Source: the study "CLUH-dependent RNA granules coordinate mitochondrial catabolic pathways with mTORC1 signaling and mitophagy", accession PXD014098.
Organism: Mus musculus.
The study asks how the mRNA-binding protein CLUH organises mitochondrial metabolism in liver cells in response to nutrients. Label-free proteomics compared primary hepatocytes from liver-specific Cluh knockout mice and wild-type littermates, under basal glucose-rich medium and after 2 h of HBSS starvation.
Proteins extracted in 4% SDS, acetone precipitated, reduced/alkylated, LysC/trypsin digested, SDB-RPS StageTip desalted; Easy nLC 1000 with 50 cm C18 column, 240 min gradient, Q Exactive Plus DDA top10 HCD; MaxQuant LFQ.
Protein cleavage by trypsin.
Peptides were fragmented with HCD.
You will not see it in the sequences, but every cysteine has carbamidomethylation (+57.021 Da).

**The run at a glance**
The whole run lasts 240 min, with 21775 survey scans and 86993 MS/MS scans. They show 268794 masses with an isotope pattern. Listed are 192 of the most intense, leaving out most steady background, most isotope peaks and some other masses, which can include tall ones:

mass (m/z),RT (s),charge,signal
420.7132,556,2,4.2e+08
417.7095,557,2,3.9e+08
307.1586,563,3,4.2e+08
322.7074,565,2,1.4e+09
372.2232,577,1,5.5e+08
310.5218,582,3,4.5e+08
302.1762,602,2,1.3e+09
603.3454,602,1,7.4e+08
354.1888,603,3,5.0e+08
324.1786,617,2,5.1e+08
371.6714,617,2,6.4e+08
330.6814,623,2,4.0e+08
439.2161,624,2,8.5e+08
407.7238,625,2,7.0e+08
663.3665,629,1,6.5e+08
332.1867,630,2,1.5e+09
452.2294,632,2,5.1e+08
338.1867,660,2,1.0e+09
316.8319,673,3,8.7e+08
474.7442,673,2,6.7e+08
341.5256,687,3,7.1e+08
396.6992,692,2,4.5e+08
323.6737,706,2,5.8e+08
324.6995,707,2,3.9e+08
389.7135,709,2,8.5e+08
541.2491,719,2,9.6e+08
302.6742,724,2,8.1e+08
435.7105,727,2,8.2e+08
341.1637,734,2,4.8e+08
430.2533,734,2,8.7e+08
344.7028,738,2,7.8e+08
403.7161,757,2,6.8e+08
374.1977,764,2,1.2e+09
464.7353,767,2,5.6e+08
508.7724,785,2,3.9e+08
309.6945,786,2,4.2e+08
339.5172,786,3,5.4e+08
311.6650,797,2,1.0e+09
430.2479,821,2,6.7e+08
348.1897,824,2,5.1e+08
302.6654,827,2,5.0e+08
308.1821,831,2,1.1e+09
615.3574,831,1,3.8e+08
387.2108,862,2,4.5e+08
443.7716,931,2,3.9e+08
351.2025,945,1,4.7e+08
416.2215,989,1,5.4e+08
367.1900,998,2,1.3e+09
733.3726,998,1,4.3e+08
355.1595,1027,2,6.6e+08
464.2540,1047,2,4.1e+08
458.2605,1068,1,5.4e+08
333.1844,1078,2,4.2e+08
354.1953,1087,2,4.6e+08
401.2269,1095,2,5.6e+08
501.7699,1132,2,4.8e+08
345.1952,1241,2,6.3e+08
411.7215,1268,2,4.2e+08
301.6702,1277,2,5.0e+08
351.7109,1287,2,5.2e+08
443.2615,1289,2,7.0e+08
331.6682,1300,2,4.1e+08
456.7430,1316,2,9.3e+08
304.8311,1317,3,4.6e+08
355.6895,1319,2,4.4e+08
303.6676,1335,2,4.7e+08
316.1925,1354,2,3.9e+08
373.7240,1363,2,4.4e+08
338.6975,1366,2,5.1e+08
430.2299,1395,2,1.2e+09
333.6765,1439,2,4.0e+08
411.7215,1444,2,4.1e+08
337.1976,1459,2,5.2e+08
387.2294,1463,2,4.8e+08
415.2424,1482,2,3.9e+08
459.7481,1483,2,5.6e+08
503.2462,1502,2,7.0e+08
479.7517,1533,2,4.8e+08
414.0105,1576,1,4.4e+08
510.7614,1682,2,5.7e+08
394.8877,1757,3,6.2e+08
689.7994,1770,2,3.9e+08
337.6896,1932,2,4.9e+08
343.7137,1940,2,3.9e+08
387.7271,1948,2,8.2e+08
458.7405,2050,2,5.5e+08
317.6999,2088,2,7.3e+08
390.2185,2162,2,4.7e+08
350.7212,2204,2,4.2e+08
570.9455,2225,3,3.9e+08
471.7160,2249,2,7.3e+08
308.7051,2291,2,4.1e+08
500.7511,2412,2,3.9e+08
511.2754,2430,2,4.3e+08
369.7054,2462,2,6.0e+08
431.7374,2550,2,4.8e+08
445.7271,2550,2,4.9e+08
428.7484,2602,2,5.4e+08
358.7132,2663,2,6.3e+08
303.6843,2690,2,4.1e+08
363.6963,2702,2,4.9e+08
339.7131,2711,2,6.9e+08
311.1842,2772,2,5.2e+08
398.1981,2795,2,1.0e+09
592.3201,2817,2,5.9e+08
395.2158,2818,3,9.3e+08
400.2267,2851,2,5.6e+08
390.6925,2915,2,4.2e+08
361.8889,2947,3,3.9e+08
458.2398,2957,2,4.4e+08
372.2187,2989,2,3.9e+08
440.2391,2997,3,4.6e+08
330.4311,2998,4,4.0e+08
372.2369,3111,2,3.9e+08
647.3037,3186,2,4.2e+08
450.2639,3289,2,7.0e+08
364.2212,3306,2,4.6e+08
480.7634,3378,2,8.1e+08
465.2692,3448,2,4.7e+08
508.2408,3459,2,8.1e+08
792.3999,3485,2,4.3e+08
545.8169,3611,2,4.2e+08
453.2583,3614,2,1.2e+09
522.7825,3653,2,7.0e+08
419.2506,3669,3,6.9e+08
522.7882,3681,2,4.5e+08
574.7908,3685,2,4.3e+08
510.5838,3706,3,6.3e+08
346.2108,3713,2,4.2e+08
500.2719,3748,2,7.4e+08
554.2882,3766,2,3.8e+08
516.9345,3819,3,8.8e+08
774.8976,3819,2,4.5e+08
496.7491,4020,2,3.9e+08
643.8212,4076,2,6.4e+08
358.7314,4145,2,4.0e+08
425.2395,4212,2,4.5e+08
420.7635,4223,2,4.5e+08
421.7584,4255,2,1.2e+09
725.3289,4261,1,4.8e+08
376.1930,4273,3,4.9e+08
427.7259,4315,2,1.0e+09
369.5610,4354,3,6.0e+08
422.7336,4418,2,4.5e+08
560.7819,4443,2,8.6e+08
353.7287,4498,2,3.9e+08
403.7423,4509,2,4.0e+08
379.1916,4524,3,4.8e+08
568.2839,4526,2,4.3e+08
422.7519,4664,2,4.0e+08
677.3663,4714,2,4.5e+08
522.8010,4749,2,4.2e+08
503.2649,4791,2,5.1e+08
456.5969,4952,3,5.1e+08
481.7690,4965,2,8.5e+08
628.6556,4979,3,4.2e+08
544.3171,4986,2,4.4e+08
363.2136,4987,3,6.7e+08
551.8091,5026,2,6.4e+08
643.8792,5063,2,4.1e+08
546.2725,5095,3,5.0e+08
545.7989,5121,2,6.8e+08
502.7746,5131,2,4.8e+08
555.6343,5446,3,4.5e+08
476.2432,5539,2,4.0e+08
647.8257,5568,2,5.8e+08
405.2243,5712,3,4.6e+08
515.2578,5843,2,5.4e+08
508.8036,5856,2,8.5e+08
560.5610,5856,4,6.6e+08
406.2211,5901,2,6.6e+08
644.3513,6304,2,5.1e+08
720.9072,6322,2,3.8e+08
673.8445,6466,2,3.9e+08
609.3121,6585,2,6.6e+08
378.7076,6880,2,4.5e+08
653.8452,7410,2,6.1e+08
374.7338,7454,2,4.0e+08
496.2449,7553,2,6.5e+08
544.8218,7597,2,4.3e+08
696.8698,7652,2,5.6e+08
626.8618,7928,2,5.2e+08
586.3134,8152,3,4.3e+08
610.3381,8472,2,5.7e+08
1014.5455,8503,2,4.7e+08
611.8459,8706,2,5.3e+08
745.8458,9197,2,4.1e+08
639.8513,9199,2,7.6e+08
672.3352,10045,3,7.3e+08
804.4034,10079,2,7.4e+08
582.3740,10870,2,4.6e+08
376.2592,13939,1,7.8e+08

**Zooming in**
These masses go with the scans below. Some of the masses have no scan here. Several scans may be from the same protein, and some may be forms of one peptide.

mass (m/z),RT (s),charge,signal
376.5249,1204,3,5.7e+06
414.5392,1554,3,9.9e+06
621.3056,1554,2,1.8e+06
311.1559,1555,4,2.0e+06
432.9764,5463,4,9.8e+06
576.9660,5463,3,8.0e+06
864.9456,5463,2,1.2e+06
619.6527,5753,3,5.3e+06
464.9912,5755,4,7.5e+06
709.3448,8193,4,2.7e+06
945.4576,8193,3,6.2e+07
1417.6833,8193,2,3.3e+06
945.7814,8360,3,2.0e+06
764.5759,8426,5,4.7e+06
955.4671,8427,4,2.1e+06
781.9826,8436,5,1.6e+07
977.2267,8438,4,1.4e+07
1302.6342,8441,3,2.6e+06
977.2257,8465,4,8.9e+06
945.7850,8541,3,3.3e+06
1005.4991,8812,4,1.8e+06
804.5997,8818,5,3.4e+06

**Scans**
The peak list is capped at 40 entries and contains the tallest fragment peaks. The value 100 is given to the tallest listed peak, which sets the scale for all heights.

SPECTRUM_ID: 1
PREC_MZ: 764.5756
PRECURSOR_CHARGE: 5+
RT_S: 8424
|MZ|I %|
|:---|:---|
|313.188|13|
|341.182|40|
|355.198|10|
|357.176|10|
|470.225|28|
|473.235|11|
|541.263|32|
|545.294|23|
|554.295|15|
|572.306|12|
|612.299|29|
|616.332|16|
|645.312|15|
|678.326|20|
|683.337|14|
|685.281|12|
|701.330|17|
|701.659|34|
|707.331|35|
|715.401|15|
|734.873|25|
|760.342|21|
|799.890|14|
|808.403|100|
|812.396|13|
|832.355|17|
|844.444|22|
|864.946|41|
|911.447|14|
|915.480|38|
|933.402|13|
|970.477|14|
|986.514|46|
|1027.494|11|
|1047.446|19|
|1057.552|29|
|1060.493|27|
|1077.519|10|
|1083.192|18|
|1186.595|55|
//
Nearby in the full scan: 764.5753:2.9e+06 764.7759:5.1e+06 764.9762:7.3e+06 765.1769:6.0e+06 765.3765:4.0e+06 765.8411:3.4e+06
Fragment annotation:
m/z 678.33: y11^2
m/z 734.87: y12^2
m/z 808.40: y13^2
m/z 864.95: y14^2
m/z 1083.19: y27^3
m/z 473.24: b6
m/z 572.31: b7
m/z 612.30: y10-18^2
m/z 799.89: y13-17^2
m/z 554.30: b7-18
m/z 355.20: SAVP internal
m/z 645.31: PAPNHQ internal
Call: AAATSAVPAPNHQPEVFCNQIFINNEWHDAVSRK (60%); else something else (40%)

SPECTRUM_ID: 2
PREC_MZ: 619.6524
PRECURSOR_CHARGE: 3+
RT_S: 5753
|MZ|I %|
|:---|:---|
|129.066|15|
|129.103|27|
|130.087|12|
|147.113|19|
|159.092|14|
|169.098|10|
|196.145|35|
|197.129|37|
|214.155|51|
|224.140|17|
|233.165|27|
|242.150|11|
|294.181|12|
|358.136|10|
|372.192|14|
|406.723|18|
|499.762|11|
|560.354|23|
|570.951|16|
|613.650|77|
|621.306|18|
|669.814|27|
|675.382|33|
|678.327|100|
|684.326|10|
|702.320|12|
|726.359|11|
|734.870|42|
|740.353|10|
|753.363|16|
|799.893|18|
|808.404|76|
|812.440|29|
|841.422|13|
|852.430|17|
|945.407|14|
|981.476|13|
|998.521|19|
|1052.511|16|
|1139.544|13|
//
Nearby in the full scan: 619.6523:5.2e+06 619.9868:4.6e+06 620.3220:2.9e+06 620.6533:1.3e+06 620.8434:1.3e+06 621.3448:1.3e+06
Fragment annotation:
m/z 147.11: y1
m/z 560.35: y5
m/z 675.38: y6
m/z 812.44: y7
m/z 406.72: y7^2
m/z 998.52: y8
m/z 499.76: y8^2
m/z 621.31: y10^2
m/z 678.33: y11^2
m/z 734.87: y12^2
m/z 808.40: y13^2
m/z 242.15: b2
m/z 129.10: y1-18
m/z 130.09: y1-17
m/z 669.81: y11-17^2
m/z 726.36: y12-17^2
m/z 799.89: y13-17^2
m/z 224.14: b2-18
m/z 372.19: b3-17
m/z 841.42: b7-18
m/z 214.16: a2
m/z 613.65: parent-18^3
m/z 358.14: NNE internal
m/z 159.09: W immonium
Call: QIFINNEWHDAVSRK (99%)

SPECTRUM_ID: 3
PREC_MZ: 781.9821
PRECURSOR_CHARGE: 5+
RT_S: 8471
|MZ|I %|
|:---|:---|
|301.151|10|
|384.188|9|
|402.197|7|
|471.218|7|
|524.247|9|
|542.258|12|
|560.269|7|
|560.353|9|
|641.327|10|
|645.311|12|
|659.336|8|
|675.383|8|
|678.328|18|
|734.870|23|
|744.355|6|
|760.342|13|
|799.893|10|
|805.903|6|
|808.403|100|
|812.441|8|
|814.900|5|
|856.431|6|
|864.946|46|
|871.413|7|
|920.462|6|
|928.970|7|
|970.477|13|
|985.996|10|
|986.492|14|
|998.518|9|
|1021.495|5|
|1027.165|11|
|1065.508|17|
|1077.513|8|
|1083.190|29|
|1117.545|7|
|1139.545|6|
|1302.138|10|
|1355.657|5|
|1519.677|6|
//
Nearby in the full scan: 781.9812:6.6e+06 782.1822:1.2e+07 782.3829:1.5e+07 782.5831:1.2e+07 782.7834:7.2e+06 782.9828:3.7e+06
Compared with scan 2, the neutral mass is about 2048.94 Da heavier. Shared peaks include that scan's y5, y6, y7, y8, y11^2, y12^2 and y13^2.
Fragment annotation:
m/z 560.35: y5
m/z 675.38: y6
m/z 812.44: y7
m/z 998.52: y8
m/z 1355.66: y11
m/z 678.33: y11^2
m/z 734.87: y12^2
m/z 808.40: y13^2
m/z 864.95: y14^2
m/z 928.97: y15^2
m/z 986.00: y16^2
m/z 1139.55: y18^2
m/z 1302.14: y21^2
m/z 1027.17: y25^3
m/z 1083.19: y27^3
m/z 301.15: b4
m/z 402.20: b5
m/z 560.27: b7
m/z 659.34: b8
m/z 814.90: b17^2
m/z 799.89: y13-17^2
m/z 856.43: y14-17^2
m/z 920.46: y15-17^2
m/z 384.19: b5-18
m/z 471.22: b6-18
m/z 542.26: b7-18
m/z 641.33: b8-18
m/z 1021.50: b12-17
m/z 805.90: b17-18^2
m/z 645.31: PAPNHQ internal
m/z 986.49: y16^2 iso1
Call: SAAATSAVPAPNHQPEVFCNQIFINNEWHDAVSRK (99%)

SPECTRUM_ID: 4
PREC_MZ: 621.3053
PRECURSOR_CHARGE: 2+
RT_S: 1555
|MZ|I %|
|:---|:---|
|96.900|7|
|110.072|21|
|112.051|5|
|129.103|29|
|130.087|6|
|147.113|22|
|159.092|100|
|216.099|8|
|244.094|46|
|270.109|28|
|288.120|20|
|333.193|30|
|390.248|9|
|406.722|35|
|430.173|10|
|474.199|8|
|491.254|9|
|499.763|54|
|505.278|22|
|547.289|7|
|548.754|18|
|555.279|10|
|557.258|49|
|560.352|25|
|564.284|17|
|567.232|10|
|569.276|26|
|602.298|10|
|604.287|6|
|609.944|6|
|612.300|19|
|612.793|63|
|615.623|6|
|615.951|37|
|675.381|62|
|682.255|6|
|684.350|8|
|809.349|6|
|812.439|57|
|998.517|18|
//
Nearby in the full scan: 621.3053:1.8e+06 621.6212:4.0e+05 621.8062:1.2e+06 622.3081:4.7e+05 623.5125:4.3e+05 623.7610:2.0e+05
Compared with scan 2, this peptide measures about 615.34 Da lighter. Shared peaks include scan 2's y1, y5, y6, y7, y7^2, y8 and y8^2.
Fragment annotation:
m/z 147.11: y1
m/z 390.25: y3
m/z 560.35: y5
m/z 675.38: y6
m/z 812.44: y7
m/z 406.72: y7^2
m/z 998.52: y8
m/z 499.76: y8^2
m/z 564.28: y9^2
m/z 244.09: b2
m/z 430.17: b3
m/z 567.23: b4
m/z 682.26: b5
m/z 129.10: y1-18
m/z 130.09: y1-17
m/z 491.25: y8-17^2
m/z 555.28: y9-18^2
m/z 216.10: a2
m/z 612.30: parent-18^2
m/z 612.79: parent-17^2
m/z 110.07: H immonium
m/z 159.09: W immonium
Call: NEWHDAVSRK (99%)

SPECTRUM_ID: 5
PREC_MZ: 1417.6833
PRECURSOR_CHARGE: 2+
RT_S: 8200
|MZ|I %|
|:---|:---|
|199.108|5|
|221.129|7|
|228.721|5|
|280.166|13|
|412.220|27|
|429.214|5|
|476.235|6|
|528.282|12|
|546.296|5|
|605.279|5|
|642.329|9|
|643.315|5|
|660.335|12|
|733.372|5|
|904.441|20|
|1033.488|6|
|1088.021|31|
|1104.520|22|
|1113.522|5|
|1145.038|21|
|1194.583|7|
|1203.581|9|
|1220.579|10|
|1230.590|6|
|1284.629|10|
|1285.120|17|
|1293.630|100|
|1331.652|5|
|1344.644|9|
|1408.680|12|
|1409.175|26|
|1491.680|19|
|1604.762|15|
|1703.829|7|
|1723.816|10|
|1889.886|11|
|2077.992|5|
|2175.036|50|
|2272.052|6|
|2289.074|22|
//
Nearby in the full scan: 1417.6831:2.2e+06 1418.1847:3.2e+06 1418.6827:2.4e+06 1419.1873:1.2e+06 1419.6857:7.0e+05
Fragment annotation:
m/z 476.24: y4
m/z 605.28: y5
m/z 733.37: y6
m/z 904.44: y8
m/z 1033.49: y9
m/z 1104.52: y10
m/z 1203.58: y11
m/z 1331.65: y12
m/z 1491.68: y13
m/z 1604.76: y14
m/z 1703.83: y15
m/z 1889.89: y17
m/z 2077.99: y19
m/z 2175.04: y20
m/z 1088.02: y20^2
m/z 2289.07: y21
m/z 1145.04: y21^2
m/z 1194.58: y22^2
m/z 1293.63: y24^2
m/z 546.30: b5
m/z 660.34: b6
m/z 1230.59: b12
m/z 1344.64: b25^2
m/z 2272.05: y21-17
m/z 1284.63: y24-18^2
m/z 1285.12: y24-17^2
m/z 429.21: b4-18
m/z 528.28: b5-18
m/z 642.33: b6-18
m/z 643.32: b6-17
m/z 1113.52: b11-18
m/z 221.13: a2
m/z 1408.68: parent-18^2
m/z 1409.18: parent-17^2
m/z 199.11: PT internal
m/z 412.22: PTVN internal
Call: TFPTVNPSTGEVICQVAEGNKEDVDK (99%)

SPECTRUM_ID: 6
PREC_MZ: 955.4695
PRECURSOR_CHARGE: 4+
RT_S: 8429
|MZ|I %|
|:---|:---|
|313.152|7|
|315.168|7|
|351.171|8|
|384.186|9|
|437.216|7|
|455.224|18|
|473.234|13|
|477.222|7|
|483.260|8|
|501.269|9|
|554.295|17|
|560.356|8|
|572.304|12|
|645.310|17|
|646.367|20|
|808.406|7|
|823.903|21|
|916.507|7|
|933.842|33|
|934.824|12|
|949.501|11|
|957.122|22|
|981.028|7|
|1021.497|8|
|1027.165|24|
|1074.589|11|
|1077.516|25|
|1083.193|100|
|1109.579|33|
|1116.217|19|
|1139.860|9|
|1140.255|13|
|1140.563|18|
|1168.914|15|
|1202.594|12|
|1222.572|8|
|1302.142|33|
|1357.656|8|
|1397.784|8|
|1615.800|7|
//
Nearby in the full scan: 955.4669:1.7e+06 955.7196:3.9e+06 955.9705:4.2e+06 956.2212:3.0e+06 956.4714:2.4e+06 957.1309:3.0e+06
Relative to scan 3, the neutral mass is about 87.03 Da lighter. Shared peaks include that scan's y5, y13^2, y21^2, y25^3 and y27^3. Moved by the same mass: scan 3's b5 to 315.17 (b4 here), b7 to 473.23 (b6 here), b8 to 572.30 (b7 here).
Fragment annotation:
m/z 560.36: y5
m/z 1615.80: y13
m/z 808.41: y13^2
m/z 1302.14: y21^2
m/z 1027.17: y25^3
m/z 1083.19: y27^3
m/z 1116.22: y28^3
m/z 1168.91: y30^3
m/z 1202.59: y31^3
m/z 315.17: b4
m/z 473.23: b6
m/z 572.30: b7
m/z 1357.66: y22-17^2
m/z 384.19: b5-18
m/z 455.22: b6-18
m/z 554.30: b7-18
m/z 477.22: PNHQ internal
m/z 645.31: PAPNHQ internal
Call: AAATSAVPAPNHQPEVFCNQIFINNEWHDAVSRK (60%); else something else (40%)

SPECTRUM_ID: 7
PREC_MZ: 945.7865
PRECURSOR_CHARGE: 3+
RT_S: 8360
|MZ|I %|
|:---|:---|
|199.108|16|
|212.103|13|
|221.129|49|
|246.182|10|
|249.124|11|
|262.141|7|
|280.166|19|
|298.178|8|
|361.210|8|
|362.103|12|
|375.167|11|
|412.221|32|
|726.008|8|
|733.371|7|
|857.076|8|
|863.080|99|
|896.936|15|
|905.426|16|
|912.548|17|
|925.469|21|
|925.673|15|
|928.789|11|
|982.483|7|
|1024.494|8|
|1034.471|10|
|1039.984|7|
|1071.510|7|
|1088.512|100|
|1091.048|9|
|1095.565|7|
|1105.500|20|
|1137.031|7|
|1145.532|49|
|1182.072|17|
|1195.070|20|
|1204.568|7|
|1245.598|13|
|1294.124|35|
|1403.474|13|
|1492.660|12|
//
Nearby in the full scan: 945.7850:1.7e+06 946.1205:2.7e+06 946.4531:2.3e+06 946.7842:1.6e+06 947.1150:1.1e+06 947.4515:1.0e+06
Against scan 5, the neutral mass is about 0.99 Da heavier. Recurring here: that scan's y6. Shifted by that mass: that scan's y8 to 905.43, y9 to 1034.47, y10 to 1105.50, y11 to 1204.57, y13 to 1492.66.
Fragment annotation:
m/z 262.14: y2
m/z 361.21: y3
m/z 733.37: y6
m/z 905.43: y8
m/z 1034.47: y9
m/z 1105.50: y10
m/z 1204.57: y11
m/z 1492.66: y13
m/z 1039.98: y19^2
m/z 1088.51: y20^2
m/z 1145.53: y21^2
m/z 1195.07: y22^2
m/z 1245.60: y23^2
m/z 1294.12: y24^2
m/z 863.08: y24^3
m/z 249.12: b2
m/z 1137.03: y21-17^2
m/z 221.13: a2
m/z 199.11: PT internal
m/z 212.10: NP internal
m/z 280.17: PTV-18 internal
m/z 298.18: PTV internal
m/z 412.22: PTVN internal
Call: TFPTVNPSTGEVICQVAEGN[+0.9840]KEDVDK (95%)

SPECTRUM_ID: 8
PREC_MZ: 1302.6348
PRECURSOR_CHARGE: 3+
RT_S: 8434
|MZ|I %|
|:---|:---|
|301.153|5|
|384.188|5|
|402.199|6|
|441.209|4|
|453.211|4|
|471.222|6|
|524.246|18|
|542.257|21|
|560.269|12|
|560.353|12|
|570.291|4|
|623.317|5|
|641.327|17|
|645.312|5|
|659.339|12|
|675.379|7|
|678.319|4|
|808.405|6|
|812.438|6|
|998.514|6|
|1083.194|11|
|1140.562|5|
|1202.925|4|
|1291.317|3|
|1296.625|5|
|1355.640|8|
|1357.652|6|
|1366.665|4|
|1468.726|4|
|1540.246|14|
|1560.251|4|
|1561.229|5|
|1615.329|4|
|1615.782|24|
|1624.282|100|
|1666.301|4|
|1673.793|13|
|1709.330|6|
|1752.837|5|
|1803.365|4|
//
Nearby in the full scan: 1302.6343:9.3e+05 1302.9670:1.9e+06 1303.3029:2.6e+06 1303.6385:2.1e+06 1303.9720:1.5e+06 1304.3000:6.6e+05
The same neutral mass as scan 3, in a different charge state. Recurring here: scan 3's b8, y5, y6, y7, y8, y11, y11^2 and y13^2.
Fragment annotation:
m/z 560.35: y5
m/z 675.38: y6
m/z 812.44: y7
m/z 998.51: y8
m/z 1355.64: y11
m/z 678.32: y11^2
m/z 1468.73: y12
m/z 1615.78: y13
m/z 808.41: y13^2
m/z 1540.25: y25^2
m/z 1624.28: y27^2
m/z 1709.33: y29^2
m/z 1752.84: y30^2
m/z 1803.37: y31^2
m/z 301.15: b4
m/z 402.20: b5
m/z 560.27: b7
m/z 659.34: b8
m/z 1673.79: b30^2
m/z 1357.65: y22-17^2
m/z 384.19: b5-18
m/z 471.22: b6-18
m/z 542.26: b7-18
m/z 641.33: b8-18
m/z 1296.63: parent-18^3
m/z 645.31: PAPNHQ internal
Call: SAAATSAVPAPNHQPEVFCNQIFINNEWHDAVSRK (90%)

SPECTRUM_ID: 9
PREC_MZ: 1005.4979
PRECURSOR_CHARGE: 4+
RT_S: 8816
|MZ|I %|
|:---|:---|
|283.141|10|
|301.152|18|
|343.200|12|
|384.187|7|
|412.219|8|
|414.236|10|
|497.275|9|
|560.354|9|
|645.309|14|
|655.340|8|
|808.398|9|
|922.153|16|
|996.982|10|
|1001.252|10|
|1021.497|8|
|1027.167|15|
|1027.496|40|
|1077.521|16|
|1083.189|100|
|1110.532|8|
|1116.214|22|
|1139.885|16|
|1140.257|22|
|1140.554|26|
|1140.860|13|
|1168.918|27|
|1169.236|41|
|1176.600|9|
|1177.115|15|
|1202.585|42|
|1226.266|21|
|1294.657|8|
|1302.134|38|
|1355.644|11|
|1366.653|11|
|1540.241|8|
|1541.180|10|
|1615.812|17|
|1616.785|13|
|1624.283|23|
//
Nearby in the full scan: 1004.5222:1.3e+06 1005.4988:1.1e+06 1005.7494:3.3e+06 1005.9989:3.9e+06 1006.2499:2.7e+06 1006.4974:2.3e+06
Compared with scan 8, the neutral mass is about 113.08 Da heavier. The peaks in common include scan 8's y5, y11, y13, y13^2, y25^2 and y27^2. Moved by the same mass: that scan's b4 to 414.24 (b5 here).
Fragment annotation:
m/z 560.35: y5
m/z 1355.64: y11
m/z 1615.81: y13
m/z 808.40: y13^2
m/z 1302.13: y21^2
m/z 1540.24: y25^2
m/z 1027.17: y25^3
m/z 1624.28: y27^2
m/z 1083.19: y27^3
m/z 1116.21: y28^3
m/z 1139.89: y29^3
m/z 1168.92: y30^3
m/z 1226.27: y32^3
m/z 343.20: b4
m/z 414.24: b5
m/z 1202.59: b23^2
m/z 1110.53: y9-17
m/z 497.28: b6-18
m/z 655.34: b8-18
m/z 1001.25: parent-17^4
m/z 283.14: APN internal
m/z 301.15: SAAA internal
m/z 645.31: PAPNHQ internal
m/z 1027.50: y25^3 iso1
Call: LSAAATSAVPAPNHQPEVFCNQIFINNEWHDAVSRK (90%)

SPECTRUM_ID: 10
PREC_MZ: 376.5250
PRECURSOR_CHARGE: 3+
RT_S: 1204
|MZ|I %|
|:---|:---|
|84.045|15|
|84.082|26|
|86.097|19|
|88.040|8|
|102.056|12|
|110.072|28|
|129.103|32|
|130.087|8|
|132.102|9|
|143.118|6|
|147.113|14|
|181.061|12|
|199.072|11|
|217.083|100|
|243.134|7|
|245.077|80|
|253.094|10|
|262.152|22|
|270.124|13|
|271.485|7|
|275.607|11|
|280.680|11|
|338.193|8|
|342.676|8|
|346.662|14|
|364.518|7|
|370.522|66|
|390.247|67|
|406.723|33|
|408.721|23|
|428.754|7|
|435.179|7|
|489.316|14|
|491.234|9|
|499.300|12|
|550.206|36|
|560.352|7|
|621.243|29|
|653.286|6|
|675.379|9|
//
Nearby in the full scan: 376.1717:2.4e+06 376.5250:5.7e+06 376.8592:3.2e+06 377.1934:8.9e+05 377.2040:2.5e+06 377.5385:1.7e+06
Against scan 4, this peptide measures about 114.04 Da lighter. Shared peaks include that scan's y1, y3, y5, y6 and y7^2.
Fragment annotation:
m/z 147.11: y1
m/z 390.25: y3
m/z 489.32: y4
m/z 560.35: y5
m/z 280.68: y5^2
m/z 675.38: y6
m/z 338.19: y6^2
m/z 406.72: y7^2
m/z 271.49: y7^3
m/z 491.23: b8^2
m/z 129.10: y1-18
m/z 130.09: y1-17
m/z 435.18: b3-18
m/z 550.21: b4-18
m/z 275.61: b4-18^2
m/z 621.24: b5-18
m/z 102.06: a1
m/z 370.52: parent-18^3
m/z 253.09: HD internal
m/z 84.05: E-18 immonium
m/z 84.08: K-17 immonium
m/z 88.04: D immonium
m/z 110.07: H immonium
Call: EWHDAVSRK (99%)

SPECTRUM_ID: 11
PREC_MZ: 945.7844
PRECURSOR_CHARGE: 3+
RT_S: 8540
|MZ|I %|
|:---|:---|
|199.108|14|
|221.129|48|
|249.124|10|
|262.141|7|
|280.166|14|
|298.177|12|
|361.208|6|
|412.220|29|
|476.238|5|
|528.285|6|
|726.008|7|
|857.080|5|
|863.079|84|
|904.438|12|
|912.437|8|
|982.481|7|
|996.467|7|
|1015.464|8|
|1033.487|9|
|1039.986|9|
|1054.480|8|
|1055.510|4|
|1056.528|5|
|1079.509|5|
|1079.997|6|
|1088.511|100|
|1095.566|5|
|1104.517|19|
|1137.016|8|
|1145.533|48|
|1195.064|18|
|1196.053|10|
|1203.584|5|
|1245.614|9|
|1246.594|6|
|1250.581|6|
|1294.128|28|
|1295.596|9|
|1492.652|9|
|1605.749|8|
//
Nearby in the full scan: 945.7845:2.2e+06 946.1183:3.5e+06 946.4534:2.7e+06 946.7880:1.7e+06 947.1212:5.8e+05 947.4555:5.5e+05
The same precursor as scan 7, but 3 min later. A modification may sit on another residue here, which would move the fragments between the two sites. Recurring here: scan 7's y3, y13, y19^2, y20^2, y21^2, y22^2, y24^2 and y24^3.
Fragment annotation:
m/z 262.14: y2
m/z 361.21: y3
m/z 476.24: y4
m/z 904.44: y8
m/z 1033.49: y9
m/z 1104.52: y10
m/z 1203.58: y11
m/z 1492.65: y13
m/z 1605.75: y14
m/z 996.47: y18^2
m/z 1039.99: y19^2
m/z 1088.51: y20^2
m/z 1145.53: y21^2
m/z 1195.06: y22^2
m/z 1294.13: y24^2
m/z 863.08: y24^3
m/z 249.12: b2
m/z 1015.46: y9-18
m/z 1079.51: y20-18^2
m/z 1080.00: y20-17^2
m/z 1137.02: y21-17^2
m/z 528.29: b5-18
m/z 221.13: a2
m/z 199.11: PT internal
m/z 280.17: PTV-18 internal
m/z 298.18: PTV internal
m/z 412.22: PTVN internal
Call: TFPTVNPSTGEVICQ[+0.9840]VAEGNKEDVDK (98%)

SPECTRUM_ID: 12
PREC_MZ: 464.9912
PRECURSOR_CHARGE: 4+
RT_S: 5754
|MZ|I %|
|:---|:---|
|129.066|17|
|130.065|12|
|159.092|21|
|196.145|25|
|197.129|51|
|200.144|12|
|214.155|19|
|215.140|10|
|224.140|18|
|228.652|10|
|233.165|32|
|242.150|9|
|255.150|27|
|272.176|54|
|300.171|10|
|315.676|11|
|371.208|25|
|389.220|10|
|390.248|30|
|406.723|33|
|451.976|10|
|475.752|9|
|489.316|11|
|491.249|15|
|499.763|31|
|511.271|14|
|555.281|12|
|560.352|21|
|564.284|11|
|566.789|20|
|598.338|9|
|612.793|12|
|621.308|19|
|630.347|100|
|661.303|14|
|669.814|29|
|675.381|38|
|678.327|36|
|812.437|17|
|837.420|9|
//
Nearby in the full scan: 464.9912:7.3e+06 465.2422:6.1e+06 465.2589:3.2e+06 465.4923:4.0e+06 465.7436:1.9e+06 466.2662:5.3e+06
Same neutral mass as scan 2, in a different charge state and at about the same time. Recurring here: that scan's b2, y5, y6, y7, y7^2, y8^2, y10^2 and y11^2.
Fragment annotation:
m/z 390.25: y3
m/z 489.32: y4
m/z 560.35: y5
m/z 675.38: y6
m/z 812.44: y7
m/z 406.72: y7^2
m/z 499.76: y8^2
m/z 564.28: y9^2
m/z 621.31: y10^2
m/z 678.33: y11^2
m/z 242.15: b2
m/z 389.22: b3
m/z 491.25: y8-17^2
m/z 555.28: y9-18^2
m/z 612.79: y10-17^2
m/z 669.81: y11-17^2
m/z 224.14: b2-18
m/z 371.21: b3-18
m/z 598.34: b5-18
m/z 214.16: a2
m/z 159.09: W immonium
Call: QIFINNEWHDAVSRK (99%)

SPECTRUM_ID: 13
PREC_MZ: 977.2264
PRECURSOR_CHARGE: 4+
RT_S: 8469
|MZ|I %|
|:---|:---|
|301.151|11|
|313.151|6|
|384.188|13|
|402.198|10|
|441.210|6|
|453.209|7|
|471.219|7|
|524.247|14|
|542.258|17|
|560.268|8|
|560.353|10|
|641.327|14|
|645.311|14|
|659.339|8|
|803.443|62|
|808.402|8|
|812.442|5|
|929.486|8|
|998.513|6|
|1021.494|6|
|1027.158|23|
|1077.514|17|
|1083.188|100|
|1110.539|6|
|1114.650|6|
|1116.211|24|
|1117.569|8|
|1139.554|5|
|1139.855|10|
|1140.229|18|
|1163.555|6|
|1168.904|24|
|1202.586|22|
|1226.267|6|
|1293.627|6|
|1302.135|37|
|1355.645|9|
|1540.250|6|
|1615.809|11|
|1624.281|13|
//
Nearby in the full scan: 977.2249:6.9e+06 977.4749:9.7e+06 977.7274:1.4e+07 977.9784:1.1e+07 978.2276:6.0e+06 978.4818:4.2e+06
Same neutral mass as scan 3, in a different charge state and at about the same time. Recurring here: that scan's y7, y8, y11, y13^2, y18^2, y21^2, y25^3 and y27^3.
Fragment annotation:
m/z 560.35: y5
m/z 812.44: y7
m/z 998.51: y8
m/z 1355.65: y11
m/z 1615.81: y13
m/z 808.40: y13^2
m/z 1139.55: y18^2
m/z 1302.14: y21^2
m/z 1540.25: y25^2
m/z 1027.16: y25^3
m/z 1624.28: y27^2
m/z 1083.19: y27^3
m/z 1116.21: y28^3
m/z 1168.90: y30^3
m/z 1202.59: y31^3
m/z 1226.27: y32^3
m/z 301.15: b4
m/z 402.20: b5
m/z 560.27: b7
m/z 659.34: b8
m/z 1139.86: b31^3
m/z 1110.54: y9-17
m/z 1293.63: y21-17^2
m/z 384.19: b5-18
m/z 471.22: b6-18
m/z 542.26: b7-18
m/z 641.33: b8-18
m/z 1021.49: b12-17
m/z 645.31: PAPNHQ internal
Call: SAAATSAVPAPNHQPEVFCNQIFINNEWHDAVSRK (90%)

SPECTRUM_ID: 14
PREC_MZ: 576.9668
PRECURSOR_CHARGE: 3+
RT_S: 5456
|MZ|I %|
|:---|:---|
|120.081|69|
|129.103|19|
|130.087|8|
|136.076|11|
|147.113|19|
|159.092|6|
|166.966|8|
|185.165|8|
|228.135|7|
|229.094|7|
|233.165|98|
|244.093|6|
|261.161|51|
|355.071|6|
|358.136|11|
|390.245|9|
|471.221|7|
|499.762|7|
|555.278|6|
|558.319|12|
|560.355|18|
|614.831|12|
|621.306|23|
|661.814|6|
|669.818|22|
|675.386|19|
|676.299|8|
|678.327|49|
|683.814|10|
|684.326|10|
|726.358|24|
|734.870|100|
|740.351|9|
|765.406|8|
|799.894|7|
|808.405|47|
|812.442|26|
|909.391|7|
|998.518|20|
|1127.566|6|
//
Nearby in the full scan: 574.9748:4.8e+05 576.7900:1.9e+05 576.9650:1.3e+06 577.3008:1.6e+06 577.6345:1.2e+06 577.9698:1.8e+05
Compared with scan 2, this peptide measures about 128.06 Da lighter. Shared peaks include that scan's y6, y7, y8, y8^2, y10^2, y11^2, y12^2 and y13^2.
Fragment annotation:
m/z 147.11: y1
m/z 390.25: y3
m/z 560.36: y5
m/z 675.39: y6
m/z 812.44: y7
m/z 998.52: y8
m/z 499.76: y8^2
m/z 1127.57: y9
m/z 621.31: y10^2
m/z 678.33: y11^2
m/z 734.87: y12^2
m/z 808.41: y13^2
m/z 261.16: b2
m/z 129.10: y1-18
m/z 130.09: y1-17
m/z 555.28: y9-18^2
m/z 669.82: y11-17^2
m/z 726.36: y12-17^2
m/z 799.89: y13-17^2
m/z 661.81: b11-17^2
m/z 233.17: a2
m/z 228.14: IN internal
m/z 229.09: NN internal
m/z 244.09: NE internal
m/z 358.14: NNE internal
m/z 471.22: INNE internal
m/z 120.08: F immonium
m/z 159.09: W immonium
Call: IFINNEWHDAVSRK (99%)

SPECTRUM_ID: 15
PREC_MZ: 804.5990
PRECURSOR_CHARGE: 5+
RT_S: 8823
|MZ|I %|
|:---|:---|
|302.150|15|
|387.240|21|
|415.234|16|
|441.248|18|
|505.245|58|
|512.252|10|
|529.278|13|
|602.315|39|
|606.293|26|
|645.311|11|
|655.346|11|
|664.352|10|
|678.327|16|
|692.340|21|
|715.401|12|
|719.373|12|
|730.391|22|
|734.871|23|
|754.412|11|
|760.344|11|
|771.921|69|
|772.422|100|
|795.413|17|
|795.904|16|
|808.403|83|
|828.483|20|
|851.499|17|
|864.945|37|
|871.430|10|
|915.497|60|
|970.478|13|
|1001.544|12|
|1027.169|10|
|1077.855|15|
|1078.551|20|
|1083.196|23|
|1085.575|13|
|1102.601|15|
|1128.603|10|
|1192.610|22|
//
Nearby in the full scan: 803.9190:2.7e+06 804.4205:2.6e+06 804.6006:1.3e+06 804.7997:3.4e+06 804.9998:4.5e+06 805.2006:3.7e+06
Same neutral mass as scan 9, at another charge and at about the same time. Shared peaks include that scan's y13^2, y25^3 and y27^3.
Fragment annotation:
m/z 678.33: y11^2
m/z 734.87: y12^2
m/z 808.40: y13^2
m/z 864.95: y14^2
m/z 1027.17: y25^3
m/z 1083.20: y27^3
m/z 602.32: b7
m/z 772.42: b9
m/z 795.41: y7-17
m/z 655.35: b8-18
m/z 754.41: b9-18
m/z 645.31: PAPNHQ internal
Call: LSAAATSAVPAPNHQPEVFCNQIFINNEWHDAVSRK (60%); else something else (40%)

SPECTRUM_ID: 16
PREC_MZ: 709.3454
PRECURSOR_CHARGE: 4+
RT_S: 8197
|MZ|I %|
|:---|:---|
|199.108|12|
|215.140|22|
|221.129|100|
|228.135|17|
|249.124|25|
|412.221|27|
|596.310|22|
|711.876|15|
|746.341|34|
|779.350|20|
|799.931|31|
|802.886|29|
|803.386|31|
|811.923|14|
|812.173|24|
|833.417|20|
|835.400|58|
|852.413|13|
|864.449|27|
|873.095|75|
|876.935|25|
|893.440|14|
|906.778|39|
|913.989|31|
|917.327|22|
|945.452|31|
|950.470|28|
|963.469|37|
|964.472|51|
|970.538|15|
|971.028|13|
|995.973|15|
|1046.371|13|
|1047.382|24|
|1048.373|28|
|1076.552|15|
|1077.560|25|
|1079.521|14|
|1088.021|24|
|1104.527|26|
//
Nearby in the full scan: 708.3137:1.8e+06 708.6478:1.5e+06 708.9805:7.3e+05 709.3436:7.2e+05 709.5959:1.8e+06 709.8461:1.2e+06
Relative to scan 11, this peptide measures about 0.98 Da lighter. Shared peaks include scan 11's b2 and y10. Shifted by that mass, divided by the ion's charge: scan 11's y18^2 to 995.97, y20^2 to 1088.02.
Fragment annotation:
m/z 1104.53: y10
m/z 746.34: y13^2
m/z 802.89: y14^2
m/z 852.41: y15^2
m/z 995.97: y18^2
m/z 1088.02: y20^2
m/z 249.12: b2
m/z 945.45: b9
m/z 1079.52: y20-17^2
m/z 221.13: a2
m/z 412.22: PTVN internal
m/z 803.39: y14^2 iso1
Call: TFPTVNPSTGEVICQVAEGNKEDVDK (90%)

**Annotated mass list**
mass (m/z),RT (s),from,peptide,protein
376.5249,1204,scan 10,EWHDAVSRK,Aldh2
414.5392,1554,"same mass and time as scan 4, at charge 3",NEWHDAVSRK,Aldh2
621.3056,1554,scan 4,NEWHDAVSRK,Aldh2
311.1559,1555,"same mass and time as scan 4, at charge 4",NEWHDAVSRK,Aldh2
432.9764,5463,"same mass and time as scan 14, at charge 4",IFINNEWHDAVSRK,Aldh2
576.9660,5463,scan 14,IFINNEWHDAVSRK,Aldh2
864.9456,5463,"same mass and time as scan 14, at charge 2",IFINNEWHDAVSRK,Aldh2
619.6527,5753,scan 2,QIFINNEWHDAVSRK,Aldh2
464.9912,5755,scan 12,QIFINNEWHDAVSRK,Aldh2
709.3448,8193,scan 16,TFPTVNPSTGEVICQVAEGNKEDVDK,Aldh2
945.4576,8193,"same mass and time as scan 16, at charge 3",TFPTVNPSTGEVICQVAEGNKEDVDK,Aldh2
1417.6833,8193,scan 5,TFPTVNPSTGEVICQVAEGNKEDVDK,Aldh2
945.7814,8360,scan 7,TFPTVNPSTGEVICQVAEGN[+0.9840]KEDVDK,Aldh2
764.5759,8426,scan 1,AAATSAVPAPNHQPEVFCNQIFINNEWHDAVSRK (uncertain),"Aldh2, if the peptide is right"
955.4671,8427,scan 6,AAATSAVPAPNHQPEVFCNQIFINNEWHDAVSRK (uncertain),"Aldh2, if the peptide is right"
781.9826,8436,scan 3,SAAATSAVPAPNHQPEVFCNQIFINNEWHDAVSRK,Aldh2
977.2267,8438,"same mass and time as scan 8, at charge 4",SAAATSAVPAPNHQPEVFCNQIFINNEWHDAVSRK,Aldh2
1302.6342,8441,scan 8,SAAATSAVPAPNHQPEVFCNQIFINNEWHDAVSRK,Aldh2
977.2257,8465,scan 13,SAAATSAVPAPNHQPEVFCNQIFINNEWHDAVSRK,Aldh2
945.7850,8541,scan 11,TFPTVNPSTGEVICQ[+0.9840]VAEGNKEDVDK,Aldh2
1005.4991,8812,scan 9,LSAAATSAVPAPNHQPEVFCNQIFINNEWHDAVSRK,Aldh2
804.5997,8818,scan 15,LSAAATSAVPAPNHQPEVFCNQIFINNEWHDAVSRK (uncertain),"Aldh2, if the peptide is right"

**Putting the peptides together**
- Scans 2, 3, 4, 5, 7, 8, 9, 10, 11, 12, 13, 14 and 16: 7 peptides of Aldehyde dehydrogenase, mitochondrial (Aldh2, P47738). These scans cover residues 19-80 of its 519 residues. Scans 1, 6 and 15 may belong here too.